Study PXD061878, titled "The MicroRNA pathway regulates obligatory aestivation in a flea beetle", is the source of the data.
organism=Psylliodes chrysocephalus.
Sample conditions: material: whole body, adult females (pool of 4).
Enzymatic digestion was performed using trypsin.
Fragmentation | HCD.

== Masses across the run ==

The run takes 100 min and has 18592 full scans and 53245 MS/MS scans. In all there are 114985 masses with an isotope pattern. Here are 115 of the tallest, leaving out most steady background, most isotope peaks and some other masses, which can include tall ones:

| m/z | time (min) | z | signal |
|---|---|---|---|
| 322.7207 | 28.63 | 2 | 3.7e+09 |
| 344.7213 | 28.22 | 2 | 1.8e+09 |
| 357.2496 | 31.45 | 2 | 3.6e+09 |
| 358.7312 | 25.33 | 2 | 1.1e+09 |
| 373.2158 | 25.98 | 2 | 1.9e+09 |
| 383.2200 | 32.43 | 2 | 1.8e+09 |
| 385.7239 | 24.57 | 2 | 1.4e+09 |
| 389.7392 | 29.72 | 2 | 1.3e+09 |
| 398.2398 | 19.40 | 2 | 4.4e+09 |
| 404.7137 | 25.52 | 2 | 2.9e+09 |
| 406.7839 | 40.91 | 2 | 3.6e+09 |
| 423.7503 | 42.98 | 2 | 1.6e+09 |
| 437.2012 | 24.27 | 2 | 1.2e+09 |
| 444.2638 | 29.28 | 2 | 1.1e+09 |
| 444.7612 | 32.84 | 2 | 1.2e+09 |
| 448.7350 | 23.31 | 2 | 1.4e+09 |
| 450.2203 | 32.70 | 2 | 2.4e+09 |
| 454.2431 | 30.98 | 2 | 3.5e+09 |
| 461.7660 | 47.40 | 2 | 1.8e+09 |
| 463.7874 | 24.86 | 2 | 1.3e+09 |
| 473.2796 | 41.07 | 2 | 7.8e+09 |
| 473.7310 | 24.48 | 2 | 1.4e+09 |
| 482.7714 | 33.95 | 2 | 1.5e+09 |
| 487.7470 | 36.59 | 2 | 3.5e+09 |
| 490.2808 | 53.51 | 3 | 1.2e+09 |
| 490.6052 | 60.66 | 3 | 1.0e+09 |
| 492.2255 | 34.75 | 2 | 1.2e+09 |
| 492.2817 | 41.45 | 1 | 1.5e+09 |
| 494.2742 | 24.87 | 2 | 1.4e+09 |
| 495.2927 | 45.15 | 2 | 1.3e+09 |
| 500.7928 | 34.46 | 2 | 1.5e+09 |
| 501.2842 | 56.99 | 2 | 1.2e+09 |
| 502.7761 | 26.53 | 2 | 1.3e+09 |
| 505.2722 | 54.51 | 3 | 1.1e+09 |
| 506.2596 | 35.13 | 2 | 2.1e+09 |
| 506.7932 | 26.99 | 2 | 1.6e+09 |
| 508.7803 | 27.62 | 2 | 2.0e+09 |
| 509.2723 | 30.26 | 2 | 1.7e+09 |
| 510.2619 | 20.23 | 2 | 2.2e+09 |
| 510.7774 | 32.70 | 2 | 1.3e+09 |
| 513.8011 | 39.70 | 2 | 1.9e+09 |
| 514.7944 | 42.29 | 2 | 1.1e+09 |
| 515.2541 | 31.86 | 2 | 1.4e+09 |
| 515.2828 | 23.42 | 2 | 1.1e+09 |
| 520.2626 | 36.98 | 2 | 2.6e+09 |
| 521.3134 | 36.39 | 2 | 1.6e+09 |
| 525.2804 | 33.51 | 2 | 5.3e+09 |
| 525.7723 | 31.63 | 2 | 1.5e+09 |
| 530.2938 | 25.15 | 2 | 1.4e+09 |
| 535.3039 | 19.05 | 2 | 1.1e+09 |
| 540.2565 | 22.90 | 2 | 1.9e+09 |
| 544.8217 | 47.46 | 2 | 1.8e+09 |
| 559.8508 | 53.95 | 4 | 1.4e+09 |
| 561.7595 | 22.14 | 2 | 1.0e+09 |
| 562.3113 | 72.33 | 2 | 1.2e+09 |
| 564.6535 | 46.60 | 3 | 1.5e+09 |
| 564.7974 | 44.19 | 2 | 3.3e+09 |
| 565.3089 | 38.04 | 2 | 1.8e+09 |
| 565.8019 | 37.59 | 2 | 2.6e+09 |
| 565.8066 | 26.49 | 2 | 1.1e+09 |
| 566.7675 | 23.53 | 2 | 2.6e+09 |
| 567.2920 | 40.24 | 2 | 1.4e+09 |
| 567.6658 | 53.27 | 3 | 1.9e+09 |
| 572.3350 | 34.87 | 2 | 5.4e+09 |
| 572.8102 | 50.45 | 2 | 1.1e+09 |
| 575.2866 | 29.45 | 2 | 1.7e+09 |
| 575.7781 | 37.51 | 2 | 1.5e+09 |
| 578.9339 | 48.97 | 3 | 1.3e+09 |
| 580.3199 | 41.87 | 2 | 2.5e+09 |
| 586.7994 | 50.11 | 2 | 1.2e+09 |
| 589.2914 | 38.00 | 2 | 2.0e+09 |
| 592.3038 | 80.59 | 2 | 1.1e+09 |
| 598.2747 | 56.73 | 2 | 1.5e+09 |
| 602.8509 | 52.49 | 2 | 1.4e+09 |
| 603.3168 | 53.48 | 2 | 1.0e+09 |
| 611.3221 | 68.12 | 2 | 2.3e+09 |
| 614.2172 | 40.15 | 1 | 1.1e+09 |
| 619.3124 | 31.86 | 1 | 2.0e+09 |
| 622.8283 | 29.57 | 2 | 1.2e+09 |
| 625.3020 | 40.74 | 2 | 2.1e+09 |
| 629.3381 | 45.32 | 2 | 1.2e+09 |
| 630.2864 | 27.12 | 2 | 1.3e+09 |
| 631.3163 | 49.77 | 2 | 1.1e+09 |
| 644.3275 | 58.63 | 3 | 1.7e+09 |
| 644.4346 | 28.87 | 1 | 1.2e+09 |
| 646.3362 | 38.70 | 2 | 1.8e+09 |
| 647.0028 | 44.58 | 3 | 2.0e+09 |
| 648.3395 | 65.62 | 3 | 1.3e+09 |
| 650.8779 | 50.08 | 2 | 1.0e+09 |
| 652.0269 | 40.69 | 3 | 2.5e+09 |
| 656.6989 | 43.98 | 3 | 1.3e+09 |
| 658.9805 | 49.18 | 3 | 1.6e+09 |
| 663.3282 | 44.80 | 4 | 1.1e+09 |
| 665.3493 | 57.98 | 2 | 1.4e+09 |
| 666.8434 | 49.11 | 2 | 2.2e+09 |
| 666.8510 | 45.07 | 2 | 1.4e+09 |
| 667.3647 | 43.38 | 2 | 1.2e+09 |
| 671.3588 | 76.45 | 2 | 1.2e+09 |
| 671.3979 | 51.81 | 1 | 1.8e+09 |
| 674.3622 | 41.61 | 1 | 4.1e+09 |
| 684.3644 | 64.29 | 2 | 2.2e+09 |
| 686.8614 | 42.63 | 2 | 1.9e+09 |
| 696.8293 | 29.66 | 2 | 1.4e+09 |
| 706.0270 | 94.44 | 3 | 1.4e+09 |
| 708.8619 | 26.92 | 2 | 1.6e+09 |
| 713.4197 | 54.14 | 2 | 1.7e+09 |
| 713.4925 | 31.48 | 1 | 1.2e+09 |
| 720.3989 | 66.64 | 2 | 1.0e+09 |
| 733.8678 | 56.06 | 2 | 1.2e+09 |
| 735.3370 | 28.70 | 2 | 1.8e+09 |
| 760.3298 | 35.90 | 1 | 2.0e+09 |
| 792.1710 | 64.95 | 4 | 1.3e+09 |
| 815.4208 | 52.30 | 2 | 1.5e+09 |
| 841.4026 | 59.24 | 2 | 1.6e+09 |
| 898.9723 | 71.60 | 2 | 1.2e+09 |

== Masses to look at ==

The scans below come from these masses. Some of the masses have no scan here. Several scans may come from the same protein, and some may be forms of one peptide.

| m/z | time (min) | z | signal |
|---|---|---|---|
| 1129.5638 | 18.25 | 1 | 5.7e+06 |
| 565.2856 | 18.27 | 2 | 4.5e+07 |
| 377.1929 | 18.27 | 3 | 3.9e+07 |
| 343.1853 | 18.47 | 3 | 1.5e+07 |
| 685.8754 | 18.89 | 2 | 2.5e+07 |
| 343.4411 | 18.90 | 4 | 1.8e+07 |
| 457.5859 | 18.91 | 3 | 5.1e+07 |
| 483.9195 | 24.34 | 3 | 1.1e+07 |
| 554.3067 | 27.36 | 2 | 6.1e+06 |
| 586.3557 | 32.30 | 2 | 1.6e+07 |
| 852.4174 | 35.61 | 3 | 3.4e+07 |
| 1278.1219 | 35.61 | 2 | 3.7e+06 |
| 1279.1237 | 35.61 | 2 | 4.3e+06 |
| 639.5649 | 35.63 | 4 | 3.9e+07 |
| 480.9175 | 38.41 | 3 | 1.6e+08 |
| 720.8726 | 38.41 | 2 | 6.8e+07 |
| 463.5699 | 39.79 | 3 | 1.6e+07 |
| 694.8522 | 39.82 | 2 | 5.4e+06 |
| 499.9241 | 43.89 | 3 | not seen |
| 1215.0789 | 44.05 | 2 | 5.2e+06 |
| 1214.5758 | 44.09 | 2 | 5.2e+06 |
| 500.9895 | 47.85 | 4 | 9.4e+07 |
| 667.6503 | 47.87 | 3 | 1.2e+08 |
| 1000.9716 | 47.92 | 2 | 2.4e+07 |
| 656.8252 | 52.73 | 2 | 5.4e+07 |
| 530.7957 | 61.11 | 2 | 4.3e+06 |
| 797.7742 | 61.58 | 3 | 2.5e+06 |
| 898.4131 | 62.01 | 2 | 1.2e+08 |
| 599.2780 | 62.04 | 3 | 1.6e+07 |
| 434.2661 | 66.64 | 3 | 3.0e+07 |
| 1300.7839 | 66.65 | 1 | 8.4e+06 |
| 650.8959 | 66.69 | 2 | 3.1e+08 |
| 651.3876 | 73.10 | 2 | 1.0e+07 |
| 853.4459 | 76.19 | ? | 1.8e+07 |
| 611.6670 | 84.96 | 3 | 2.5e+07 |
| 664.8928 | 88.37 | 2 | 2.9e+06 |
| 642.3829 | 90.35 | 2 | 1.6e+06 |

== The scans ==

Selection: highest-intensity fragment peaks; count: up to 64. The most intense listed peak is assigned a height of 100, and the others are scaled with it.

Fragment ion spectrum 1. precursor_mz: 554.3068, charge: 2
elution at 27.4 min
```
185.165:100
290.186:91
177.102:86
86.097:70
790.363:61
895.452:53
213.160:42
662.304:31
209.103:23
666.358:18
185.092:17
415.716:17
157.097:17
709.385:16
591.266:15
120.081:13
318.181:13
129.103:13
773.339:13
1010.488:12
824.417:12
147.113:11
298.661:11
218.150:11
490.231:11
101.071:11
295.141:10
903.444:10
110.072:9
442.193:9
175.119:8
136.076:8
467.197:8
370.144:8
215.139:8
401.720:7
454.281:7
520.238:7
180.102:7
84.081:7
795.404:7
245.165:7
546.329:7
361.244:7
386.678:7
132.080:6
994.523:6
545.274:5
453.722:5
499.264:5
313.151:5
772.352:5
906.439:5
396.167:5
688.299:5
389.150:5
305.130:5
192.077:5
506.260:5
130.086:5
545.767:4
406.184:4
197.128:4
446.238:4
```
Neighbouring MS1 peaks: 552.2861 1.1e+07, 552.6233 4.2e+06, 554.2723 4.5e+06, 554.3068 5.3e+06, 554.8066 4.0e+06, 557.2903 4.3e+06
Marked peaks:
m/z 147.113: y1
m/z 361.244: y3
m/z 546.329: y5
m/z 709.385: y6
m/z 824.417: y7
m/z 895.452: y8
m/z 994.523: y9
m/z 213.160: b2
m/z 129.103: y1-H2O
m/z 130.086: y1-NH3
m/z 185.165: a2
m/z 84.081: imm. K-NH3
m/z 86.097: imm. L/I
m/z 101.071: imm. Q
m/z 136.076: imm. Y
First choice: LVADYGQTLK
Chance of being right: 0.99
Also possible: none found
From: Apolipophorin (PSYICH_LOCUS3168, A0A9P0CET2)

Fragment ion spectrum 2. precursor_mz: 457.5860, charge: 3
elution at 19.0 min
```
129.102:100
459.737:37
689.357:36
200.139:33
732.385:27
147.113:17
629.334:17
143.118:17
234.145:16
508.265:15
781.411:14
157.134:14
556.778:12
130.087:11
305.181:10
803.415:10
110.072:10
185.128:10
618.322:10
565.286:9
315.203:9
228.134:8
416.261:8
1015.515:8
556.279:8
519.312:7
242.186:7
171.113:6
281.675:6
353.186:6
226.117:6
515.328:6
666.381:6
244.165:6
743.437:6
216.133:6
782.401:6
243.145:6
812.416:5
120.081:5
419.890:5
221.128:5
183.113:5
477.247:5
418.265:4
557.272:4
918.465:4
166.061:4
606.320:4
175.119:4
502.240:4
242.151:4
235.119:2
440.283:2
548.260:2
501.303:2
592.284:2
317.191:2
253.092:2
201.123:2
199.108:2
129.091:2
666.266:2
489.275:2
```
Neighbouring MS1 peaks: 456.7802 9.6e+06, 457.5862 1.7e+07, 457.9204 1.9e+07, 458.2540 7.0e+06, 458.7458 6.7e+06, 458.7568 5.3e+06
Marked peaks:
m/z 147.113: y1
m/z 234.145: y2
m/z 305.181: y3
m/z 418.265: y4
m/z 519.312: y5
m/z 666.381: y6
m/z 781.411: y7
m/z 918.465: y8
m/z 459.737: y8++
m/z 1015.515: y9
m/z 508.265: y9++
m/z 565.286: y10++
m/z 629.334: y11++
m/z 419.890: y11+++
m/z 242.186: b2
m/z 353.186: b6++
m/z 477.247: b8++
m/z 129.102: y1-H2O
m/z 130.087: y1-NH3
m/z 216.133: y2-H2O
m/z 201.123: y4-NH3++
m/z 501.303: y5-H2O
m/z 556.279: y10-H2O++
m/z 556.778: y10-NH3++
m/z 110.072: imm. H
m/z 120.081: imm. F
First choice: LKNPHDFTIASK
Chance of being right: 0.99
Also possible: none found
From: Apolipophorin (PSYICH_LOCUS3168, A0A9P0CET2)

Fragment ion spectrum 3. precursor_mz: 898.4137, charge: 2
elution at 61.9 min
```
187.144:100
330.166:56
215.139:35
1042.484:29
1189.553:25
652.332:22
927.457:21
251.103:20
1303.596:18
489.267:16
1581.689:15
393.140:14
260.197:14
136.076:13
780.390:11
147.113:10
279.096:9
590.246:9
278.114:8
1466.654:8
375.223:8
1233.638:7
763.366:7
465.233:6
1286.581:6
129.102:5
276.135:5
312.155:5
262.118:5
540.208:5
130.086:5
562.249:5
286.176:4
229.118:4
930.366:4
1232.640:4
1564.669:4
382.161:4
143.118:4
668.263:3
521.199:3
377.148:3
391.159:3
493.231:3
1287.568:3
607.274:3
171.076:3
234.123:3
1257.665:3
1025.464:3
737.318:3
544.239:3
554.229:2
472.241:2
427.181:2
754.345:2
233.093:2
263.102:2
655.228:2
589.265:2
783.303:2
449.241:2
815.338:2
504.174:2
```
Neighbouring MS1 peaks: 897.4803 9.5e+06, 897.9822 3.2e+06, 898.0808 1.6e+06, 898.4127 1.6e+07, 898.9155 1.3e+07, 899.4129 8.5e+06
Marked peaks:
m/z 147.113: y1
m/z 260.197: y2
m/z 375.223: y3
m/z 489.267: y4
m/z 652.332: y5
m/z 780.390: y6
m/z 927.457: y7
m/z 1042.484: y8
m/z 1189.553: y9
m/z 1303.596: y10
m/z 1466.654: y11
m/z 1581.689: y12
m/z 215.139: b2
m/z 330.166: b3
m/z 493.231: b4
m/z 607.274: b5
m/z 754.345: b6
m/z 129.102: y1-H2O
m/z 130.086: y1-NH3
m/z 472.241: y4-NH3
m/z 763.366: y6-NH3
m/z 1025.464: y8-NH3
m/z 1286.581: y10-NH3
m/z 1564.669: y12-NH3
m/z 312.155: b3-H2O
m/z 589.265: b5-H2O
m/z 590.246: b5-NH3
m/z 737.318: b6-NH3
m/z 187.144: a2
m/z 465.233: a4
m/z 229.118: int(LD)
m/z 234.123: int(NF-CO)
m/z 251.103: int(DY-CO)
m/z 262.118: int(NF)
m/z 263.102: int(FD)
m/z 276.135: int(FQ)
m/z 278.114: int(YN)
m/z 279.096: int(DY)
m/z 377.148: int(NFD)
m/z 391.159: int(DFQ)
m/z 393.140: int(DYN)
m/z 521.199: int(QYND)
m/z 540.208: int(DYNF)
m/z 136.076: imm. Y
First choice: TLDYNFDFQYNDIK
Chance of being right: 0.99
Also possible: none found
From: Apolipophorin (PSYICH_LOCUS3168, A0A9P0CET2)

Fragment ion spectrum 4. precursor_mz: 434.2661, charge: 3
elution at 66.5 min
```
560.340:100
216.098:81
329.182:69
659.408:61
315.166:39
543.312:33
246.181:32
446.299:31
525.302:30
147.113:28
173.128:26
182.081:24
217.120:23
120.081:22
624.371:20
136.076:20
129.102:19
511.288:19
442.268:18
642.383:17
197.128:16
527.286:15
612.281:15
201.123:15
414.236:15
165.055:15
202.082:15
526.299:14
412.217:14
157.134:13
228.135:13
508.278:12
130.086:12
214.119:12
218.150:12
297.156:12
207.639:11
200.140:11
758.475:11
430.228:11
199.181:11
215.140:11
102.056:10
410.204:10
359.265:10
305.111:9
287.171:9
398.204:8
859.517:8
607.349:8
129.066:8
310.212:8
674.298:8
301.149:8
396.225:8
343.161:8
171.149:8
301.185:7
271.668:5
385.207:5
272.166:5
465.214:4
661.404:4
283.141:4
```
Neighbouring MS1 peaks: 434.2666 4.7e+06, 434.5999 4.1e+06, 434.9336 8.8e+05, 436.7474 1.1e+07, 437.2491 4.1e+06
Marked peaks:
m/z 147.113: y1
m/z 246.181: y2
m/z 359.265: y3
m/z 446.299: y4
m/z 560.340: y5
m/z 659.408: y6
m/z 758.475: y7
m/z 859.517: y8
m/z 216.098: b2
m/z 329.182: b3
m/z 442.268: b4
m/z 543.312: b5
m/z 642.383: b6
m/z 129.102: y1-H2O
m/z 130.086: y1-NH3
m/z 215.140: y4-NH3++
m/z 271.668: y5-H2O++
m/z 525.302: b5-H2O
m/z 624.371: b6-H2O
m/z 301.185: a3
m/z 173.128: int(TV-CO)
m/z 200.140: int(NI-CO)
m/z 201.123: int(TV)
m/z 202.082: int(NS)
m/z 214.119: int(VN)
m/z 228.135: int(NI)
m/z 283.141: int(VNS-H2O)
m/z 297.156: int(NSL-H2O)
m/z 301.149: int(VNS)
m/z 315.166: int(NSL)
m/z 414.236: int(TVVN)
First choice: TNIITVVNSLVK
Chance of being right: 0.99
Also possible: none found
From: Apolipophorin (PSYICH_LOCUS3168, A0A9P0CET2)

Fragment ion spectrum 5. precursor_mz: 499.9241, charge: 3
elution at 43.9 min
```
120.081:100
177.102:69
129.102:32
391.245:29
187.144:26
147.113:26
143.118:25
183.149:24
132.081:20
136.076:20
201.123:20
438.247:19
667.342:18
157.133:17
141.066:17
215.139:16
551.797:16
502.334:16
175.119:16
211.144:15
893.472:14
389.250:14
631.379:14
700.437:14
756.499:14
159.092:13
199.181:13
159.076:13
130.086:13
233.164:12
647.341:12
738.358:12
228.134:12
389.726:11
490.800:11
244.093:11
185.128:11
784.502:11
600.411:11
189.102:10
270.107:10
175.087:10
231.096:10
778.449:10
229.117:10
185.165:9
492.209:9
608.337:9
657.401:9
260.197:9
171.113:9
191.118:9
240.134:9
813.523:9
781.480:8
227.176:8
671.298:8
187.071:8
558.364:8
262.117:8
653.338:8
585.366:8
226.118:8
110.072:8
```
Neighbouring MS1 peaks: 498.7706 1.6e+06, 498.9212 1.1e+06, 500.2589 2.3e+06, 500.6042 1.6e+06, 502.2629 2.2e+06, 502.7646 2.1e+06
Marked peaks:
m/z 147.113: y1
m/z 389.250: y3
m/z 502.334: y4
m/z 631.379: y5
m/z 778.449: y6
m/z 389.726: y6++
m/z 893.472: y7
m/z 647.341: y11++
m/z 262.117: b2
m/z 492.209: b4
m/z 129.102: y1-H2O
m/z 130.086: y1-NH3
m/z 177.102: a1
m/z 120.081: imm. F
First choice: (+57.02)-FGTELDFEINKK
Chance of being right: 0.85
Also possible: none found
From: Apolipophorin (PSYICH_LOCUS3168, A0A9P0CET2)

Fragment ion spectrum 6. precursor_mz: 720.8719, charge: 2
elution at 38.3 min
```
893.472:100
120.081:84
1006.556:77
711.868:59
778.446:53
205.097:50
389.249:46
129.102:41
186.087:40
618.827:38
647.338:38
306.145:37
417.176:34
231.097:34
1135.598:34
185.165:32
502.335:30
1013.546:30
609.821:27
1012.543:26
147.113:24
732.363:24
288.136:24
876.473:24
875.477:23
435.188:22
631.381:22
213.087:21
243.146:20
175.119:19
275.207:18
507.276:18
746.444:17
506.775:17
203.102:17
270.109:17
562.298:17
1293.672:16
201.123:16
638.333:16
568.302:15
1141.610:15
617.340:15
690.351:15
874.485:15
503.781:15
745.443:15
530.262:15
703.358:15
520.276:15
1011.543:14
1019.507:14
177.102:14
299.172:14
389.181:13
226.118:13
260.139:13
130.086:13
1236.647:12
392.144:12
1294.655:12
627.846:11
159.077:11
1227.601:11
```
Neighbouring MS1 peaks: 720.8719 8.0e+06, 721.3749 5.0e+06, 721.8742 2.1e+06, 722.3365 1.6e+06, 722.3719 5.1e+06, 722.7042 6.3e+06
Against scan 5, the neutral mass is about 57.02 Da lighter. Shared peaks include that scan's y1, y3, y4, y5, y6, y7 and y11++. Shifted by that mass: scan 5's b2 to 205.097, b4 to 435.188.
Marked peaks:
m/z 147.113: y1
m/z 275.207: y2
m/z 389.249: y3
m/z 502.335: y4
m/z 631.381: y5
m/z 778.446: y6
m/z 893.472: y7
m/z 1006.556: y8
m/z 503.781: y8++
m/z 1135.598: y9
m/z 568.302: y9++
m/z 1236.647: y10
m/z 618.827: y10++
m/z 1293.672: y11
m/z 647.338: y11++
m/z 205.097: b2
m/z 306.145: b3
m/z 435.188: b4
m/z 129.102: y1-H2O
m/z 130.086: y1-NH3
m/z 609.821: y10-H2O++
m/z 638.333: y11-H2O++
m/z 288.136: b3-H2O
m/z 417.176: b4-H2O
m/z 530.262: b5-H2O
m/z 177.102: a2
m/z 711.868: p-H2O++
m/z 159.077: int(GT)
m/z 203.102: int(TE-CO)
m/z 213.087: int(TE-H2O)
m/z 231.097: int(TE)
m/z 243.146: int(NK)
m/z 392.144: int(DFE)
m/z 120.081: imm. F
First choice: FGTELDFEINKK
Chance of being right: 0.99
Also possible: none found
From: Apolipophorin (PSYICH_LOCUS3168, A0A9P0CET2)

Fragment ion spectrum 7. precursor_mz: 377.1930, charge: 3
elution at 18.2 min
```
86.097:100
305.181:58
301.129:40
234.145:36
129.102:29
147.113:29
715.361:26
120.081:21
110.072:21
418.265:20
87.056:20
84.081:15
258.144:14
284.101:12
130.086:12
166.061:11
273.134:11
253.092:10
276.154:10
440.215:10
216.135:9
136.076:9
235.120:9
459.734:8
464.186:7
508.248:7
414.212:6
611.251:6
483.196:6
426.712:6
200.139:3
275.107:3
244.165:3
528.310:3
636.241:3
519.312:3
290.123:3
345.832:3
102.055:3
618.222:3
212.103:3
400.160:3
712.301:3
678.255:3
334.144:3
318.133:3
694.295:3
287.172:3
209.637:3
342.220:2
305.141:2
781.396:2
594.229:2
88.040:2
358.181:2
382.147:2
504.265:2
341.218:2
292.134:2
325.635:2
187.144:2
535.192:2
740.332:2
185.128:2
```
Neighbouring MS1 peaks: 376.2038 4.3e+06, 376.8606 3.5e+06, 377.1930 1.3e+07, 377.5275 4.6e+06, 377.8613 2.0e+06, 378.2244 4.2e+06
Compared with scan 2, this peptide measures about 241.18 Da lighter. Recurring here: scan 2's y1, y2, y3, y4, y5, y7 and y8++.
Marked peaks:
m/z 147.113: y1
m/z 234.145: y2
m/z 305.181: y3
m/z 418.265: y4
m/z 209.637: y4++
m/z 519.312: y5
m/z 781.396: y7
m/z 459.734: y8++
m/z 212.103: b2
m/z 464.186: b4
m/z 611.251: b5
m/z 712.301: b6
m/z 129.102: y1-H2O
m/z 130.086: y1-NH3
m/z 216.135: y2-H2O
m/z 287.172: y3-H2O
m/z 594.229: b5-NH3
m/z 694.295: b6-H2O
m/z 87.056: a1
m/z 185.128: int(IA)
m/z 235.120: int(PH)
m/z 253.092: int(HD)
m/z 400.160: int(HDF)
m/z 84.081: imm. K-NH3
m/z 86.097: imm. L/I
m/z 88.040: imm. D
m/z 110.072: imm. H
m/z 120.081: imm. F
First choice: NPHDFTIASK
Chance of being right: 0.99
Also possible: none found
From: Apolipophorin (PSYICH_LOCUS3168, A0A9P0CET2)

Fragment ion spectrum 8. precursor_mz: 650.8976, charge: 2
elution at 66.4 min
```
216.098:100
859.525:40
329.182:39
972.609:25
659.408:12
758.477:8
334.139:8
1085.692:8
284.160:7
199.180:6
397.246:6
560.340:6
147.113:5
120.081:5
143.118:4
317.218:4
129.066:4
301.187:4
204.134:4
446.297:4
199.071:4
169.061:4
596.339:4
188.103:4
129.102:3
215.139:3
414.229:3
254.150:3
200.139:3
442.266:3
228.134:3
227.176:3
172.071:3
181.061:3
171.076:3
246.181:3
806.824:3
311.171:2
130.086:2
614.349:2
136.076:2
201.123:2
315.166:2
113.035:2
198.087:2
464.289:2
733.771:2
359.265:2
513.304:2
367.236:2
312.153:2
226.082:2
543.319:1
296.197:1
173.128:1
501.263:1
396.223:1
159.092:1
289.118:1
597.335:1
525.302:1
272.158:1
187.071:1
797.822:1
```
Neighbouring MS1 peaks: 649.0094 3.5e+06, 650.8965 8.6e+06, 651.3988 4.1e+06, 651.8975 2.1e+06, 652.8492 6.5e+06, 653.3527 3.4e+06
Same neutral mass as scan 4, in a different charge state and at about the same time. Recurring here: that scan's y1, y2, y3, y4, y5, y6, y7 and y8.
Marked peaks:
m/z 147.113: y1
m/z 246.181: y2
m/z 359.265: y3
m/z 446.297: y4
m/z 560.340: y5
m/z 659.408: y6
m/z 758.477: y7
m/z 859.525: y8
m/z 972.609: y9
m/z 1085.692: y10
m/z 216.098: b2
m/z 329.182: b3
m/z 442.266: b4
m/z 129.102: y1-H2O
m/z 130.086: y1-NH3
m/z 198.087: b2-H2O
m/z 199.071: b2-NH3
m/z 311.171: b3-H2O
m/z 312.153: b3-NH3
m/z 525.302: b5-H2O
m/z 188.103: a2
m/z 301.187: a3
m/z 173.128: int(TV-CO)
m/z 199.180: int(II-CO)
m/z 200.139: int(NI-CO)
m/z 201.123: int(TV)
m/z 215.139: int(IT)
m/z 227.176: int(II)
m/z 228.134: int(NI)
m/z 315.166: int(NSL)
First choice: TNIITVVNSLVK
Chance of being right: 0.99
Also possible: none found
From: Apolipophorin (PSYICH_LOCUS3168, A0A9P0CET2)

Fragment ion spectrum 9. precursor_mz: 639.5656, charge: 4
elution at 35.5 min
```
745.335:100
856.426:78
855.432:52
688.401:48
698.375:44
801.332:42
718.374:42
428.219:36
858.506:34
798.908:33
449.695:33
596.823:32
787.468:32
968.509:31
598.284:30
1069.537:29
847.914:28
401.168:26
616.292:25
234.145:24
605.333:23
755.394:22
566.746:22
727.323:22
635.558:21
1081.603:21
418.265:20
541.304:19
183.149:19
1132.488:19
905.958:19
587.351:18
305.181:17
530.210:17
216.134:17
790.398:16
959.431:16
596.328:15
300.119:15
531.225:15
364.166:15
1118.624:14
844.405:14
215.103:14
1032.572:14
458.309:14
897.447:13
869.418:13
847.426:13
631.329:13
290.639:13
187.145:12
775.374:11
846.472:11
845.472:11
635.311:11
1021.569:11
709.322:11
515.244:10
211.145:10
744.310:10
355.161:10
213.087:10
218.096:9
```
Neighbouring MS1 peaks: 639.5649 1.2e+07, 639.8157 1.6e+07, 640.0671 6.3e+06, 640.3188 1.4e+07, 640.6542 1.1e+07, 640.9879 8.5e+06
Marked peaks:
m/z 234.145: y2
m/z 305.181: y3
m/z 418.265: y4
m/z 718.374: y7
m/z 855.432: y8
m/z 968.509: y9
m/z 1081.603: y10
m/z 541.304: y10++
m/z 605.333: y11++
m/z 698.375: y12++
m/z 755.394: y13++
m/z 798.908: y14++
m/z 856.426: y15++
m/z 905.958: y16++
m/z 216.134: b2
m/z 428.219: b4
m/z 515.244: b5
m/z 616.292: b6
m/z 745.335: b7
m/z 844.405: b8
m/z 959.431: b9
m/z 596.328: y11-H2O++
m/z 596.823: y11-NH3++
m/z 790.398: y14-NH3++
m/z 847.426: y15-H2O++
m/z 847.914: y15-NH3++
m/z 897.447: y16-NH3++
m/z 598.284: b6-H2O
m/z 727.323: b7-H2O
m/z 364.166: b7-H2O++
m/z 635.311: p-NH3++++
m/z 213.087: int(PD)
m/z 215.103: int(VD)
m/z 300.119: int(SPD)
m/z 401.168: int(PDST)
m/z 530.210: int(PDSTE)
m/z 635.558: p-NH3++++ M+1
First choice: KSPDSTEVDSNWQLIHGQDLASK
Chance of being right: 0.99
Also possible: none found
From: Apolipophorin (PSYICH_LOCUS3168, A0A9P0CET2)
Probable co-eluting peptide: RPASNC(+57.02)DPYAVTEAIVR [z=3] - y4 458.309, y5 587.351, y6 688.401, y7 787.468, b7 801.332, y8 858.506, y9 1021.569, y10 1118.624, b10 1132.488

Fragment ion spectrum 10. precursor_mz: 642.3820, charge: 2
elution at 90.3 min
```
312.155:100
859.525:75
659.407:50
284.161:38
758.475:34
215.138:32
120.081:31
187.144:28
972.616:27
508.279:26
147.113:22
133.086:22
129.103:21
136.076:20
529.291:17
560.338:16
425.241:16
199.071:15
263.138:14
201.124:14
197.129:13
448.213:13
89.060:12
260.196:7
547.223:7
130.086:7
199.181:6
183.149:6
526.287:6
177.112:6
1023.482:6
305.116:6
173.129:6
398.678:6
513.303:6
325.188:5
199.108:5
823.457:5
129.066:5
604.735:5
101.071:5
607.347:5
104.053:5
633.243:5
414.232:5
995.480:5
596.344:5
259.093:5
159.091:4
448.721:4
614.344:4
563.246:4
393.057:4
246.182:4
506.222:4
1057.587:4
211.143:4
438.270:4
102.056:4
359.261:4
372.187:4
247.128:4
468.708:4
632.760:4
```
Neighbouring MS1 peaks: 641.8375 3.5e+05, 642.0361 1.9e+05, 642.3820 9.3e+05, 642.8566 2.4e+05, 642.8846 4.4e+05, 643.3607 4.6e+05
Against scan 4, this peptide measures about 17.03 Da lighter. Shared peaks include scan 4's y1, y2, y3, y5, y6, y7 and y8. Shifted by that mass: scan 4's b2 to 199.071, b3 to 312.155, b4 to 425.241, b5 to 526.287.
Marked peaks:
m/z 147.113: y1
m/z 246.182: y2
m/z 359.261: y3
m/z 560.338: y5
m/z 659.407: y6
m/z 758.475: y7
m/z 859.525: y8
m/z 972.616: y9
m/z 199.071: b2
m/z 312.155: b3
m/z 425.241: b4
m/z 526.287: b5
m/z 129.103: y1-H2O
m/z 130.086: y1-NH3
m/z 508.279: b5-H2O
m/z 607.347: b6-H2O
m/z 284.161: a3
m/z 173.129: int(TV-CO)
m/z 187.144: int(IT-CO)
m/z 197.129: int(IT-H2O)
m/z 201.124: int(TV)
m/z 215.138: int(IT)
m/z 414.232: int(TVVN)
First choice: TN(-17.03)IITVVNSLVK
Chance of being right: 0.75
Also possible: none found
From: Apolipophorin (PSYICH_LOCUS3168, A0A9P0CET2), if the peptide is right

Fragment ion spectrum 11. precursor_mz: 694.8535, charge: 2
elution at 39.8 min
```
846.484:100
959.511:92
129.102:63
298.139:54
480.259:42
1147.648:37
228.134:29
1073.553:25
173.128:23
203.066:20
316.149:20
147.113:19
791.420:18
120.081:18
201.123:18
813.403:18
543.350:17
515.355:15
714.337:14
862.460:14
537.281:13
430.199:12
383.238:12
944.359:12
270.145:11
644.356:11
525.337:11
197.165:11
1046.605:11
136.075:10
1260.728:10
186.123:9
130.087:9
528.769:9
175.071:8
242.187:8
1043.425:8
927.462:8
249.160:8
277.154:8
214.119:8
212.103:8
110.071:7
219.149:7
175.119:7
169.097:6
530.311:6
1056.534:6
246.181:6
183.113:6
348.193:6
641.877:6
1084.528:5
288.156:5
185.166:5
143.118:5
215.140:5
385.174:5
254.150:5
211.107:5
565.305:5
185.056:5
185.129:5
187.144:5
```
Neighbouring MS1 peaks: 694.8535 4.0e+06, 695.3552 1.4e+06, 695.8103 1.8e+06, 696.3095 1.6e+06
Marked peaks:
m/z 147.113: y1
m/z 246.181: y2
m/z 383.238: y3
m/z 530.311: y4
m/z 644.356: y5
m/z 791.420: y6
m/z 862.460: y7
m/z 959.511: y8
m/z 480.259: y8++
m/z 1073.553: y9
m/z 537.281: y9++
m/z 203.066: b2
m/z 316.149: b3
m/z 430.199: b4
m/z 129.102: y1-H2O
m/z 130.087: y1-NH3
m/z 1056.534: y9-NH3
m/z 528.769: y9-NH3++
m/z 185.056: b2-H2O
m/z 298.139: b3-H2O
m/z 175.071: a2
m/z 288.156: a3
m/z 169.097: int(PA)
m/z 173.128: int(SI-CO)
m/z 183.113: int(SI-H2O)
m/z 201.123: int(SI)
m/z 212.103: int(NP)
m/z 228.134: int(IN)
m/z 714.337: int(PAFNFH)
m/z 110.071: imm. H
m/z 120.081: imm. F
First choice: N(+0.98)SINPAFNFHVK
Chance of being right: 0.98
Also possible: none found
From: Apolipophorin (PSYICH_LOCUS3168, A0A9P0CET2)

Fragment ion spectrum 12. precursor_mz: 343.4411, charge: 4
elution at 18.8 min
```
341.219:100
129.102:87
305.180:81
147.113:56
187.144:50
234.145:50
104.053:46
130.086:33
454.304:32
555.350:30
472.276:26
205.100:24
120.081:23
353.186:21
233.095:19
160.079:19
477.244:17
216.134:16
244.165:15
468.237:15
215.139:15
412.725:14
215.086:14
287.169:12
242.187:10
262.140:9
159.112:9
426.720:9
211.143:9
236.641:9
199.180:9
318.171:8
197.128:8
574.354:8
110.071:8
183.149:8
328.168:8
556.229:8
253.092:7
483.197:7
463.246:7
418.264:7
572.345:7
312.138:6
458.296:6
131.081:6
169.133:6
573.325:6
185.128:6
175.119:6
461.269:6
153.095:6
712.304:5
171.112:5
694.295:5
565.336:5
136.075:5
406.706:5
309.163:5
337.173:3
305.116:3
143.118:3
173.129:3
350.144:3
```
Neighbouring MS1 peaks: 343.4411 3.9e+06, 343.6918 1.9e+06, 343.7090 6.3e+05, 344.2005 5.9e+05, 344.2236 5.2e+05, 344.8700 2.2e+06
The same neutral mass as scan 2, at another charge and at about the same time. Shared peaks include that scan's b2, b6++, b8++, y1, y2, y3 and y4.
Marked peaks:
m/z 147.113: y1
m/z 234.145: y2
m/z 305.180: y3
m/z 153.095: y3++
m/z 418.264: y4
m/z 242.187: b2
m/z 353.186: b6++
m/z 426.720: b7++
m/z 477.244: b8++
m/z 129.102: y1-H2O
m/z 130.086: y1-NH3
m/z 216.134: y2-H2O
m/z 287.169: y3-H2O
m/z 468.237: b8-H2O++
m/z 350.144: int(PHD)
m/z 110.071: imm. H
m/z 120.081: imm. F
First choice: LKNPHDFTIASK
Chance of being right: 0.99
Also possible: none found
From: Apolipophorin (PSYICH_LOCUS3168, A0A9P0CET2)

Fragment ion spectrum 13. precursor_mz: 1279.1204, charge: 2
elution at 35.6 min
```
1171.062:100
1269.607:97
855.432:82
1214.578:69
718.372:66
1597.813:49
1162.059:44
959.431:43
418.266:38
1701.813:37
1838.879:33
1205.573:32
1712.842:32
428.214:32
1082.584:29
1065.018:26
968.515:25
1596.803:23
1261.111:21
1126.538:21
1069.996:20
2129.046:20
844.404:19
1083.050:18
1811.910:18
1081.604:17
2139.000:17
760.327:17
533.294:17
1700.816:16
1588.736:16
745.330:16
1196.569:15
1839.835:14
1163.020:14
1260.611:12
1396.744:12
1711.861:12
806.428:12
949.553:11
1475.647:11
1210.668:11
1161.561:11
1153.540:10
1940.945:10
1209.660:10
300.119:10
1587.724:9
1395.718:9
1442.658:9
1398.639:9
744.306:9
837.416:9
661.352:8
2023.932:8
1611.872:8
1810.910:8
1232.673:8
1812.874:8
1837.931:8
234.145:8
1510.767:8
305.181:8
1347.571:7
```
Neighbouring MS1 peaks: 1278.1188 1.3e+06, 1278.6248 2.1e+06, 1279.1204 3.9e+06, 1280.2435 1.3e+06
Marked peaks:
m/z 234.145: y2
m/z 305.181: y3
m/z 418.266: y4
m/z 533.294: y5
m/z 661.352: y6
m/z 718.372: y7
m/z 855.432: y8
m/z 968.515: y9
m/z 1081.604: y10
m/z 1209.660: y11
m/z 1395.718: y12
m/z 1510.767: y13
m/z 1597.813: y14
m/z 1712.842: y15
m/z 1811.910: y16
m/z 1940.945: y17
m/z 2129.046: y19
m/z 1065.018: y19++
m/z 1171.062: y21++
m/z 1214.578: y22++
m/z 428.214: b4
m/z 745.330: b7
m/z 844.404: b8
m/z 959.431: b9
m/z 1347.571: b12
m/z 1475.647: b13
m/z 1588.736: b14
m/z 1701.813: b15
m/z 1838.879: b16
m/z 2023.932: b18
m/z 2139.000: b19
m/z 1069.996: b19++
m/z 1126.538: b20++
m/z 1162.059: b21++
m/z 1205.573: b22++
m/z 837.416: y8-H2O
m/z 1153.540: b21-NH3++
m/z 1196.569: b22-H2O++
m/z 1269.607: p-H2O++
m/z 300.119: int(SPD)
m/z 1210.668: y11 M+1
First choice: KSPDSTEVDSN(+0.98)WQLIHGQDLASK isolated at M+1
Chance of being right: 0.90
Also possible: none found
From: Apolipophorin (PSYICH_LOCUS3168, A0A9P0CET2)

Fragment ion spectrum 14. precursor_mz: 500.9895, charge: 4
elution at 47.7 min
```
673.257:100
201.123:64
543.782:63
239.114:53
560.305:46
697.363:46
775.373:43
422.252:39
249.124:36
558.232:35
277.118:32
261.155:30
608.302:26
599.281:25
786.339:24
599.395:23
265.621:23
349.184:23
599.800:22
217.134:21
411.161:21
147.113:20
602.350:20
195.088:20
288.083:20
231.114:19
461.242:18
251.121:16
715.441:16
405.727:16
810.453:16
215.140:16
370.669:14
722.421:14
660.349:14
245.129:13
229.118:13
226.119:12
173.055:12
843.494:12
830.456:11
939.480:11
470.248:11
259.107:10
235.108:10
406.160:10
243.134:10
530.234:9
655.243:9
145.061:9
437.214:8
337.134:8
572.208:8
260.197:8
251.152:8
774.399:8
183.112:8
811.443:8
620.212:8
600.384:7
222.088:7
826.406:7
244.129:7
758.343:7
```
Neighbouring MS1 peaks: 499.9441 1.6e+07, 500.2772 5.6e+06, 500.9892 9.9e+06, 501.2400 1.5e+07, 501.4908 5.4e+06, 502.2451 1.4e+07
Marked peaks:
m/z 147.113: y1
m/z 261.155: y2
m/z 560.305: y5
m/z 697.363: y6
m/z 349.184: y6++
m/z 810.453: y7
m/z 405.727: y7++
m/z 939.480: y8
m/z 470.248: y8++
m/z 543.782: y9++
m/z 608.302: y10++
m/z 239.114: b2
m/z 411.161: b4
m/z 558.232: b5
m/z 673.257: b6
m/z 337.134: b6++
m/z 786.339: b7
m/z 244.129: y2-NH3
m/z 461.242: y8-H2O++
m/z 655.243: b6-H2O
m/z 530.234: a5
m/z 758.343: a7
m/z 145.061: int(GD-CO)
m/z 173.055: int(GD)
m/z 195.088: int(HG)
m/z 201.123: int(DL-CO)
m/z 215.140: int(LE-CO)
m/z 229.118: int(DL)
m/z 243.134: int(LE)
m/z 249.124: int(EF-CO)
m/z 251.152: int(IH)
m/z 259.107: int(EF-H2O)
m/z 277.118: int(EF)
m/z 406.160: int(EFE)
m/z 437.214: int(EIHG)
First choice: THGDFDLEFEIHGLENK
Chance of being right: 0.99
Also possible: none found
From: Apolipophorin (PSYICH_LOCUS3168, A0A9P0CET2)

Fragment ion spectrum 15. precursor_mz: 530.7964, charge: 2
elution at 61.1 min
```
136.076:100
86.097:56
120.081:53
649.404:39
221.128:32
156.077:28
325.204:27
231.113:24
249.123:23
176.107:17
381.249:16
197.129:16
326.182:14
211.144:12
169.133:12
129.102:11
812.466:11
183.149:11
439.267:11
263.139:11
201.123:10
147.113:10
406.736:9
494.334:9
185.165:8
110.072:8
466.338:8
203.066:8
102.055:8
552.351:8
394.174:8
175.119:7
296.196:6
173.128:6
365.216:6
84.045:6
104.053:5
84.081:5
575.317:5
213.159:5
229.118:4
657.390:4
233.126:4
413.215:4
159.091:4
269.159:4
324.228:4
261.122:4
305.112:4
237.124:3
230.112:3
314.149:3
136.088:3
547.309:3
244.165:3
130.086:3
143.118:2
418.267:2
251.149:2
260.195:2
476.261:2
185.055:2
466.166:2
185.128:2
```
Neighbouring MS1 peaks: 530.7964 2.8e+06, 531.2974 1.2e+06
Marked peaks:
m/z 156.077: y1
m/z 269.159: y2
m/z 326.182: y3
m/z 439.267: y4
m/z 552.351: y5
m/z 649.404: y6
m/z 325.204: y6++
m/z 812.466: y7
m/z 406.736: y7++
m/z 249.123: b2
m/z 251.149: y2-H2O
m/z 231.113: b2-H2O
m/z 394.174: b3-H2O
m/z 221.128: a2
m/z 183.149: int(PL-CO)
m/z 211.144: int(PL)
m/z 233.126: int(YP-CO)
m/z 261.122: int(YP)
m/z 324.228: int(PLL)
m/z 381.249: int(PLLG)
m/z 494.334: int(PLLGI)
m/z 86.097: imm. L/I
m/z 110.072: imm. H
m/z 120.081: imm. F
m/z 136.076: imm. Y
First choice: FTYPLLGIH
Chance of being right: 0.99
Also possible: none found
From: Apolipophorin (PSYICH_LOCUS3168, A0A9P0CET2)

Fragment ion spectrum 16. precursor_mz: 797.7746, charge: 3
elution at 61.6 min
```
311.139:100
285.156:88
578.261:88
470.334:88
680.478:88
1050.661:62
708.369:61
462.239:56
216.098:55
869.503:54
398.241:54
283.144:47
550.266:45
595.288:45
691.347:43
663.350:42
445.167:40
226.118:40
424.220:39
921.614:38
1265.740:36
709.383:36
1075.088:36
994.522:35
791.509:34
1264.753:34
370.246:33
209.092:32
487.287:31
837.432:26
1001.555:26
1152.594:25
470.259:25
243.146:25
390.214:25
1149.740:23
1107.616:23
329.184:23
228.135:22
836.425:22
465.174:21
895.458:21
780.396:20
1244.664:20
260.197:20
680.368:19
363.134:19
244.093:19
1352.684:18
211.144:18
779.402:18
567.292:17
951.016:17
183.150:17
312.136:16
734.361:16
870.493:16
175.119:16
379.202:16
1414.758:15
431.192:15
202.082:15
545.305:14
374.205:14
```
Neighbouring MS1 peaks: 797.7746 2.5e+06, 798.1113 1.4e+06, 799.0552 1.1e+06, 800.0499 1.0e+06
Compared with scan 1, this peptide measures about 1283.70 Da heavier. Recurring here: that scan's y6, y8 and y9.
Marked peaks:
m/z 260.197: y2
m/z 709.383: y6
m/z 895.458: y8
m/z 994.522: y9
m/z 1107.616: y10
m/z 1244.664: y11
m/z 1414.758: y13
m/z 869.503: y16++
m/z 1001.555: y18++
m/z 1075.088: y19++
m/z 243.146: b2
m/z 390.214: b3
m/z 545.305: y10-H2O++
m/z 226.118: b2-NH3
m/z 424.220: b7-NH3++
m/z 374.205: int(YPL)
First choice: NKFTYPLLGIHLVADYGQTLK
Chance of being right: 0.99
Also possible: none found
From: Apolipophorin (PSYICH_LOCUS3168, A0A9P0CET2)

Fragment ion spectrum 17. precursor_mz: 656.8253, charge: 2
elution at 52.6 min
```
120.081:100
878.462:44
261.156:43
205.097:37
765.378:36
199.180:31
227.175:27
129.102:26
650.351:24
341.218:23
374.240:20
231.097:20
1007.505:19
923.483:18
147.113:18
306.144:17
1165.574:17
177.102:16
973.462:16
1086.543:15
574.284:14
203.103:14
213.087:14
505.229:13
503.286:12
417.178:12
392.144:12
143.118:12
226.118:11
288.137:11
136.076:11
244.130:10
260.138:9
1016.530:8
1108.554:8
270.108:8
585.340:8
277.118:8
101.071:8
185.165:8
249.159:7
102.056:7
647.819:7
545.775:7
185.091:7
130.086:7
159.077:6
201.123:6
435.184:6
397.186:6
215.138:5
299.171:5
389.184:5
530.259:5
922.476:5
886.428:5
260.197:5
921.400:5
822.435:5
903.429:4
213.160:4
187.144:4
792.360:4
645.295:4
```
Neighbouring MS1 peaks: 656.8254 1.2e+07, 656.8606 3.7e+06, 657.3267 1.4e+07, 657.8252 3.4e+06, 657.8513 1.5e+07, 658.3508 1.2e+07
Against scan 6, this peptide measures about 128.09 Da lighter. The peaks in common include that scan's b2, b3, b4 and y1. Moved by the same mass: that scan's y3 to 261.156 (y2 here), y4 to 374.240 (y3 here), y5 to 503.286 (y4 here), y6 to 650.351 (y5 here), y7 to 765.378 (y6 here).
Marked peaks:
m/z 147.113: y1
m/z 261.156: y2
m/z 374.240: y3
m/z 503.286: y4
m/z 650.351: y5
m/z 765.378: y6
m/z 878.462: y7
m/z 1007.505: y8
m/z 1108.554: y9
m/z 1165.574: y10
m/z 205.097: b2
m/z 306.144: b3
m/z 435.184: b4
m/z 129.102: y1-H2O
m/z 130.086: y1-NH3
m/z 244.130: y2-NH3
m/z 545.775: y9-H2O++
m/z 574.284: y10-H2O++
m/z 288.137: b3-H2O
m/z 417.178: b4-H2O
m/z 530.259: b5-H2O
m/z 792.360: b7-H2O
m/z 921.400: b8-H2O
m/z 177.102: a2
m/z 647.819: p-H2O++
m/z 159.077: int(GT)
m/z 203.103: int(TE-CO)
m/z 213.087: int(TE-H2O)
m/z 231.097: int(TE)
m/z 277.118: int(FE)
m/z 392.144: int(DFE)
m/z 505.229: int(ELDF)
m/z 102.056: imm. E
m/z 120.081: imm. F
First choice: FGTELDFEINK
Chance of being right: 0.99
Also possible: none found
From: Apolipophorin (PSYICH_LOCUS3168, A0A9P0CET2)

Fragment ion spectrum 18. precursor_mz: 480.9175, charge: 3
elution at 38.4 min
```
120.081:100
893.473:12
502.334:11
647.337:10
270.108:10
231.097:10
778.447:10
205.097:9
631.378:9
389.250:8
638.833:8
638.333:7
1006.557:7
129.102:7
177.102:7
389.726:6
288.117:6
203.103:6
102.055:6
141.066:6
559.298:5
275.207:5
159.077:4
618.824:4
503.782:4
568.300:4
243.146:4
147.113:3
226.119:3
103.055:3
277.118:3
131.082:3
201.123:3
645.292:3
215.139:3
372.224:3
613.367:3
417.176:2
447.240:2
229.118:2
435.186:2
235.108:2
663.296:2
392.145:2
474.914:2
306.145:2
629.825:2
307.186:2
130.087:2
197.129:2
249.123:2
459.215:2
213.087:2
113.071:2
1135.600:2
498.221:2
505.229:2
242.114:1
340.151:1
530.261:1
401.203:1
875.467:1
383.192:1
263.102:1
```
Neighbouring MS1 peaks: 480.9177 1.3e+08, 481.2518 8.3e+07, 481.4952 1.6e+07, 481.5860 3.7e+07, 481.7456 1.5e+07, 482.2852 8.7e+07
Same neutral mass as scan 6, in a different charge state and at about the same time. The peaks in common include that scan's y6, y7, y8, y8++, y9, y9++, y10++ and y11++.
Marked peaks:
m/z 147.113: y1
m/z 275.207: y2
m/z 389.250: y3
m/z 502.334: y4
m/z 631.378: y5
m/z 778.447: y6
m/z 389.726: y6++
m/z 893.473: y7
m/z 447.240: y7++
m/z 1006.557: y8
m/z 503.782: y8++
m/z 1135.600: y9
m/z 568.300: y9++
m/z 618.824: y10++
m/z 647.337: y11++
m/z 205.097: b2
m/z 306.145: b3
m/z 435.186: b4
m/z 663.296: b6
m/z 129.102: y1-H2O
m/z 130.087: y1-NH3
m/z 372.224: y3-NH3
m/z 613.367: y5-H2O
m/z 307.186: y5-H2O++
m/z 875.467: y7-H2O
m/z 559.298: y9-H2O++
m/z 638.333: y11-H2O++
m/z 417.176: b4-H2O
m/z 530.261: b5-H2O
m/z 645.292: b6-H2O
m/z 177.102: a2
m/z 474.914: p-H2O+++
m/z 131.082: int(GT-CO)
m/z 141.066: int(GT-H2O)
m/z 159.077: int(GT)
m/z 201.123: int(LD-CO)
m/z 203.103: int(TE-CO)
m/z 213.087: int(TE-H2O)
m/z 229.118: int(LD)
m/z 231.097: int(TE)
m/z 235.108: int(DF-CO)
m/z 243.146: int(NK)
m/z 249.123: int(FE-CO)
m/z 263.102: int(DF)
m/z 270.108: int(GTE-H2O)
m/z 277.118: int(FE)
m/z 288.117: int(GTE)
m/z 392.145: int(DFE)
m/z 401.203: int(GTEL)
m/z 505.229: int(ELDF)
m/z 102.055: imm. E
m/z 120.081: imm. F
m/z 638.833: y11-H2O++ M+1
First choice: FGTELDFEINKK
Chance of being right: 0.99
Also possible: none found
From: Apolipophorin (PSYICH_LOCUS3168, A0A9P0CET2)

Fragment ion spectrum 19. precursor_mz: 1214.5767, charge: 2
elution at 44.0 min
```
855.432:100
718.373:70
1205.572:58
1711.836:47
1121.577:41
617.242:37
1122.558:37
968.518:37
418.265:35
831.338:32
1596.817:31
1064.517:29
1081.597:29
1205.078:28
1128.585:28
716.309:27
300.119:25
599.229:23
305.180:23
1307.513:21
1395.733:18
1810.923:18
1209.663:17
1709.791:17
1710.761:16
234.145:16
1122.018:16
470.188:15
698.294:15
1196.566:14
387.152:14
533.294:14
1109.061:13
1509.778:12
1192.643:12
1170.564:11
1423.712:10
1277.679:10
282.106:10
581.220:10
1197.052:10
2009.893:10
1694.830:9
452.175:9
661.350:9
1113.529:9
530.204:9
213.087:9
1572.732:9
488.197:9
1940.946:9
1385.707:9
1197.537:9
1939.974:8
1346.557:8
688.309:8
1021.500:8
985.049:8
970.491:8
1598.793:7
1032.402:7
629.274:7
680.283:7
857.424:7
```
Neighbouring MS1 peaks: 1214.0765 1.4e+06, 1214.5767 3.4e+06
Marked peaks:
m/z 234.145: y2
m/z 305.180: y3
m/z 418.265: y4
m/z 533.294: y5
m/z 661.350: y6
m/z 718.373: y7
m/z 855.432: y8
m/z 968.518: y9
m/z 1081.597: y10
m/z 1209.663: y11
m/z 1395.733: y12
m/z 1509.778: y13
m/z 1596.817: y14
m/z 1711.836: y15
m/z 1810.923: y16
m/z 1939.974: y17
m/z 970.491: y17++
m/z 1064.517: y19++
m/z 1122.018: y20++
m/z 1170.564: y21++
m/z 300.119: b3
m/z 387.152: b4
m/z 488.197: b5
m/z 617.242: b6
m/z 716.309: b7
m/z 831.338: b8
m/z 1032.402: b10
m/z 1346.557: b12
m/z 1572.732: b14
m/z 1709.791: b15
m/z 2009.893: b18
m/z 1192.643: y11-NH3
m/z 1694.830: y15-NH3
m/z 1113.529: y20-NH3++
m/z 282.106: b3-H2O
m/z 470.188: b5-H2O
m/z 599.229: b6-H2O
m/z 698.294: b7-H2O
m/z 1205.078: p-H2O++
m/z 1205.572: p-NH3++
m/z 213.087: int(PD)
m/z 629.274: int(PDSTEV)
First choice: SPDSTEVDSNWQLIHGQDLASK isolated at M+1
Chance of being right: 0.99
Also possible: none found
From: Apolipophorin (PSYICH_LOCUS3168, A0A9P0CET2)

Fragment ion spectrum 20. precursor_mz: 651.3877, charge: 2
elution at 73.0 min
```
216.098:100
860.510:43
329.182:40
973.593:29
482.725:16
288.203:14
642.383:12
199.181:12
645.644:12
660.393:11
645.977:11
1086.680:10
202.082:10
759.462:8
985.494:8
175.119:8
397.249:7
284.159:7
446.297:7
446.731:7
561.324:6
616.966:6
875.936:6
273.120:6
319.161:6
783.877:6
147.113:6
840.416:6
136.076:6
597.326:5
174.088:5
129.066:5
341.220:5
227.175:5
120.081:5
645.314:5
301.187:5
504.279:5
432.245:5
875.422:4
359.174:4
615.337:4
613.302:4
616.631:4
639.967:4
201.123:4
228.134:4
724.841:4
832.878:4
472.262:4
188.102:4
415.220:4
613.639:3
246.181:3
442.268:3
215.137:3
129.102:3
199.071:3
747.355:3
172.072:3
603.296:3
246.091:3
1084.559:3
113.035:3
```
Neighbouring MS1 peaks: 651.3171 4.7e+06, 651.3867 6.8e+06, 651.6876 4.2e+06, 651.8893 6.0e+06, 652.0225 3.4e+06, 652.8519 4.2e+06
Against scan 8, this peptide measures about 0.98 Da heavier. Shared peaks include scan 8's b2, b3, b4, y1, y2 and y4. Shifted by that mass: that scan's y5 to 561.324, y6 to 660.393, y7 to 759.462, y8 to 860.510, y9 to 973.593.
Marked peaks:
m/z 147.113: y1
m/z 246.181: y2
m/z 446.297: y4
m/z 561.324: y5
m/z 660.393: y6
m/z 759.462: y7
m/z 860.510: y8
m/z 973.593: y9
m/z 1086.680: y10
m/z 216.098: b2
m/z 329.182: b3
m/z 442.268: b4
m/z 642.383: b6
m/z 129.102: y1-H2O
m/z 199.071: b2-NH3
m/z 188.102: a2
m/z 301.187: a3
m/z 199.181: int(II-CO)
m/z 201.123: int(TV)
m/z 215.137: int(IT)
m/z 227.175: int(II)
m/z 228.134: int(NI)
m/z 341.220: int(NII)
m/z 415.220: int(TVVN(+0.98))
First choice: TNIITVVN(+0.98)SLVK
Chance of being right: 0.99
Also possible: none found
From: Apolipophorin (PSYICH_LOCUS3168, A0A9P0CET2)

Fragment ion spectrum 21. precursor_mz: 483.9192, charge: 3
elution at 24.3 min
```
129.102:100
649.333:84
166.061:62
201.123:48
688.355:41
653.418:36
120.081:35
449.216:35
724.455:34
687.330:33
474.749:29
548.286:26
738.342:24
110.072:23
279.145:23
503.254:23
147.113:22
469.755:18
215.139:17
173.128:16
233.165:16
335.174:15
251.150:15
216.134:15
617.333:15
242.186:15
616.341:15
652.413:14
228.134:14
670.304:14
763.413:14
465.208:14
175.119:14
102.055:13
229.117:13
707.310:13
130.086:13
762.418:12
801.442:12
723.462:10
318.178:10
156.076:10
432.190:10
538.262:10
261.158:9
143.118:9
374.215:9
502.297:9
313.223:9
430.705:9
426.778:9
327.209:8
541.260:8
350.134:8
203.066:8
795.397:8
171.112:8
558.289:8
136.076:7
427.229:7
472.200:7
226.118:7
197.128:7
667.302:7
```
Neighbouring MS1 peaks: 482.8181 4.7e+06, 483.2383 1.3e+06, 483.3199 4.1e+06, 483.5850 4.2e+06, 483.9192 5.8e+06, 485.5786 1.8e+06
Marked peaks:
m/z 147.113: y1
m/z 335.174: y3
m/z 449.216: y4
m/z 548.286: y5
m/z 649.333: y6
m/z 762.418: y7
m/z 503.254: y9++
m/z 216.134: b2
m/z 558.289: b5
m/z 687.330: b6
m/z 129.102: y1-H2O
m/z 130.086: y1-NH3
m/z 432.190: y4-NH3
m/z 541.260: b5-NH3
m/z 670.304: b6-NH3
m/z 472.200: int(IDNE)
m/z 102.055: imm. E
First choice: SKIDNELTVNGMK isolated at M+1
Chance of being right: 0.99
Also possible: none found
From: Apolipophorin (PSYICH_LOCUS3168, A0A9P0CET2)

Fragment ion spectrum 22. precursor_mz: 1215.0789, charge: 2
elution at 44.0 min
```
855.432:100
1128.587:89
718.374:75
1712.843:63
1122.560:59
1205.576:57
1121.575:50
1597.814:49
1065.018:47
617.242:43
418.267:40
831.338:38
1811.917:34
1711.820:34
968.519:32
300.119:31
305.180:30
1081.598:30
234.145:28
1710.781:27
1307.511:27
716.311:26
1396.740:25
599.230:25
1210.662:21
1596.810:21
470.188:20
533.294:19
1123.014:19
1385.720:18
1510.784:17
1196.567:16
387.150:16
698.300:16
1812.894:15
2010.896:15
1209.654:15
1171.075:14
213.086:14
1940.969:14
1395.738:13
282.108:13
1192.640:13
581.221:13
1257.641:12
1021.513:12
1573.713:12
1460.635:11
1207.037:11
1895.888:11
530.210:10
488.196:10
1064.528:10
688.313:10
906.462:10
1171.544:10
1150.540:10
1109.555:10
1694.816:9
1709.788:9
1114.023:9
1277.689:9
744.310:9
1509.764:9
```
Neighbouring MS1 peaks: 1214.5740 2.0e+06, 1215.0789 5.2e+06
Marked peaks:
m/z 234.145: y2
m/z 305.180: y3
m/z 418.267: y4
m/z 533.294: y5
m/z 718.374: y7
m/z 855.432: y8
m/z 968.519: y9
m/z 1081.598: y10
m/z 1209.654: y11
m/z 1395.738: y12
m/z 1510.784: y13
m/z 1597.814: y14
m/z 1712.843: y15
m/z 1811.917: y16
m/z 906.462: y16++
m/z 1940.969: y17
m/z 1021.513: y18++
m/z 1065.018: y19++
m/z 300.119: b3
m/z 387.150: b4
m/z 488.196: b5
m/z 617.242: b6
m/z 716.311: b7
m/z 831.338: b8
m/z 1460.635: b13
m/z 1573.713: b14
m/z 1710.781: b15
m/z 2010.896: b18
m/z 1192.640: y11-NH3
m/z 1694.816: y15-H2O
m/z 1114.023: y20-NH3++
m/z 282.108: b3-H2O
m/z 470.188: b5-H2O
m/z 599.230: b6-H2O
m/z 698.300: b7-H2O
m/z 688.313: a7
m/z 1205.576: p-H2O++
m/z 213.086: int(PD)
m/z 530.210: int(PDSTE)
m/z 1210.662: y11 M+1
m/z 1396.740: y12 M+1
First choice: SPDSTEVDSN(+0.98)WQLIHGQDLASK isolated at M+1
Chance of being right: 0.80
Also possible: SPDSTEVDSNWQLIHGQDLASK isolated at M+2, 0.10
The 1 Da shift has two readings: isotope or deamidation.
From: Apolipophorin (PSYICH_LOCUS3168, A0A9P0CET2)

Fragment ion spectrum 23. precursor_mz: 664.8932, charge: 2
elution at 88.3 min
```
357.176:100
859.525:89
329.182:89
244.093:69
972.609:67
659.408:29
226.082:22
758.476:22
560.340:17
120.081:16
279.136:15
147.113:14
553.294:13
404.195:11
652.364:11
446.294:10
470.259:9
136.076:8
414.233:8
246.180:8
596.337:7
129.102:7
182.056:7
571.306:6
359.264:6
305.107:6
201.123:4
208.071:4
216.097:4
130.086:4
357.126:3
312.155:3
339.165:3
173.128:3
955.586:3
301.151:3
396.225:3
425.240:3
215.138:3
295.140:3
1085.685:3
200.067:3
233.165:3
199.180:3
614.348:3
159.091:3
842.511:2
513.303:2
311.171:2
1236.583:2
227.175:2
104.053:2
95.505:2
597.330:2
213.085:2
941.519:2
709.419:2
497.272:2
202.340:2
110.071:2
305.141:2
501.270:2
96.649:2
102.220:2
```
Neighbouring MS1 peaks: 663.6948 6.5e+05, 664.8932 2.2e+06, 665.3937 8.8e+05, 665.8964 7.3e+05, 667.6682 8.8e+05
Relative to scan 8, the neutral mass is about 27.99 Da heavier. The peaks in common include that scan's y3, y4, y5, y6, y7, y8, y9 and y10. Moved by the same mass: scan 8's b2 to 244.093, b3 to 357.176, b4 to 470.259.
Marked peaks:
m/z 147.113: y1
m/z 246.180: y2
m/z 359.264: y3
m/z 446.294: y4
m/z 560.340: y5
m/z 659.408: y6
m/z 758.476: y7
m/z 859.525: y8
m/z 972.609: y9
m/z 1085.685: y10
m/z 244.093: b2
m/z 357.176: b3
m/z 470.259: b4
m/z 571.306: b5
m/z 129.102: y1-H2O
m/z 130.086: y1-NH3
m/z 955.586: y9-NH3
m/z 226.082: b2-H2O
m/z 339.165: b3-H2O
m/z 553.294: b5-H2O
m/z 652.364: b6-H2O
m/z 216.097: a2
m/z 329.182: a3
m/z 173.128: int(TV-CO)
m/z 199.180: int(II-CO)
m/z 201.123: int(TV)
m/z 215.138: int(IT)
m/z 227.175: int(II)
m/z 301.151: int(VNS)
m/z 414.233: int(TVVN)
First choice: (+27.99)-TNIITVVNSLVK
Chance of being right: 0.85
Also possible: none found
From: Apolipophorin (PSYICH_LOCUS3168, A0A9P0CET2)

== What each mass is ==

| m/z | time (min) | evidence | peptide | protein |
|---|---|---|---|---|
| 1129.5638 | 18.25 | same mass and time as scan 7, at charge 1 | NPHDFTIASK | Apolipophorin (A0A9P0CET2) |
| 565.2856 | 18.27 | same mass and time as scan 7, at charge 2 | NPHDFTIASK | Apolipophorin (A0A9P0CET2) |
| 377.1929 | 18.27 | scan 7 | NPHDFTIASK | Apolipophorin (A0A9P0CET2) |
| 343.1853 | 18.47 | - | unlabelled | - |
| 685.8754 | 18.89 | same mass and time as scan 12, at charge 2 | LKNPHDFTIASK | Apolipophorin (A0A9P0CET2) |
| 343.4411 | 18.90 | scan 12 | LKNPHDFTIASK | Apolipophorin (A0A9P0CET2) |
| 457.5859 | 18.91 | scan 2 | LKNPHDFTIASK | Apolipophorin (A0A9P0CET2) |
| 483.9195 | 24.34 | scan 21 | SKIDNELTVNGMK isolated at M+1 | Apolipophorin (A0A9P0CET2) |
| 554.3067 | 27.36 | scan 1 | LVADYGQTLK | Apolipophorin (A0A9P0CET2) |
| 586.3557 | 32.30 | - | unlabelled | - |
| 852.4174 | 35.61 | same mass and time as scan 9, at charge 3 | KSPDSTEVDSNWQLIHGQDLASK | Apolipophorin (A0A9P0CET2) |
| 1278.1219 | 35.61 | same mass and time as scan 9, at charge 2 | KSPDSTEVDSNWQLIHGQDLASK | Apolipophorin (A0A9P0CET2) |
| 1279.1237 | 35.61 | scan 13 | KSPDSTEVDSN(+0.98)WQLIHGQDLASK isolated at M+1 | Apolipophorin (A0A9P0CET2) |
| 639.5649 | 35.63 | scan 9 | KSPDSTEVDSNWQLIHGQDLASK | Apolipophorin (A0A9P0CET2) |
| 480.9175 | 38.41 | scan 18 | FGTELDFEINKK | Apolipophorin (A0A9P0CET2) |
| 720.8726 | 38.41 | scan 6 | FGTELDFEINKK | Apolipophorin (A0A9P0CET2) |
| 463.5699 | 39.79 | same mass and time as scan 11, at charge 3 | N(+0.98)SINPAFNFHVK | Apolipophorin (A0A9P0CET2) |
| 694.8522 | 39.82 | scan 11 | N(+0.98)SINPAFNFHVK | Apolipophorin (A0A9P0CET2) |
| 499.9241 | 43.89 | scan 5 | (+57.02)-FGTELDFEINKK | Apolipophorin (A0A9P0CET2) |
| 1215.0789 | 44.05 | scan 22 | SPDSTEVDSN(+0.98)WQLIHGQDLASK isolated at M+1 (uncertain) | Apolipophorin (A0A9P0CET2) |
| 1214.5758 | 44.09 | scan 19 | SPDSTEVDSNWQLIHGQDLASK isolated at M+1 | Apolipophorin (A0A9P0CET2) |
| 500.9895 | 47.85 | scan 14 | THGDFDLEFEIHGLENK | Apolipophorin (A0A9P0CET2) |
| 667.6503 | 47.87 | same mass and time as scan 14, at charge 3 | THGDFDLEFEIHGLENK | Apolipophorin (A0A9P0CET2) |
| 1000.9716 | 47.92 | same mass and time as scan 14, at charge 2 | THGDFDLEFEIHGLENK | Apolipophorin (A0A9P0CET2) |
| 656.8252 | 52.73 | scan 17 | FGTELDFEINK | Apolipophorin (A0A9P0CET2) |
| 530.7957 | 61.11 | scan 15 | FTYPLLGIH | Apolipophorin (A0A9P0CET2) |
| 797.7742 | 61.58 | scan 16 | NKFTYPLLGIHLVADYGQTLK | Apolipophorin (A0A9P0CET2) |
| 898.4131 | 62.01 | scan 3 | TLDYNFDFQYNDIK | Apolipophorin (A0A9P0CET2) |
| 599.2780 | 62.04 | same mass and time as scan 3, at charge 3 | TLDYNFDFQYNDIK | Apolipophorin (A0A9P0CET2) |
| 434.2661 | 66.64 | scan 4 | TNIITVVNSLVK | Apolipophorin (A0A9P0CET2) |
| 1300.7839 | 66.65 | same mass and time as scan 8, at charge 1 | TNIITVVNSLVK | Apolipophorin (A0A9P0CET2) |
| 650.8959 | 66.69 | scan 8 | TNIITVVNSLVK | Apolipophorin (A0A9P0CET2) |
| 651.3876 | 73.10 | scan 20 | TNIITVVN(+0.98)SLVK | Apolipophorin (A0A9P0CET2) |
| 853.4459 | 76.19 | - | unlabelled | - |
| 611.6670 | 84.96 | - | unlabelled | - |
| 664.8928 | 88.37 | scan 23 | (+27.99)-TNIITVVNSLVK | Apolipophorin (A0A9P0CET2) |
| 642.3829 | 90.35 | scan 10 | TN(-17.03)IITVVNSLVK (uncertain) | Apolipophorin (A0A9P0CET2), if the peptide is right |

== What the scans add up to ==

- Scans 1, 2, 3, 4, 5, 6, 7, 8, 9, 11, 12, 13, 14, 15, 16, 17, 18, 19, 20, 21, 22 and 23: 14 peptides of Apolipophorin (PSYICH_LOCUS3168, A0A9P0CET2). These scans cover residues 1188-1199, 1204-1238, 1240-1315 and 1330-1342 of its 3356 residues. Scan 10 may belong here too.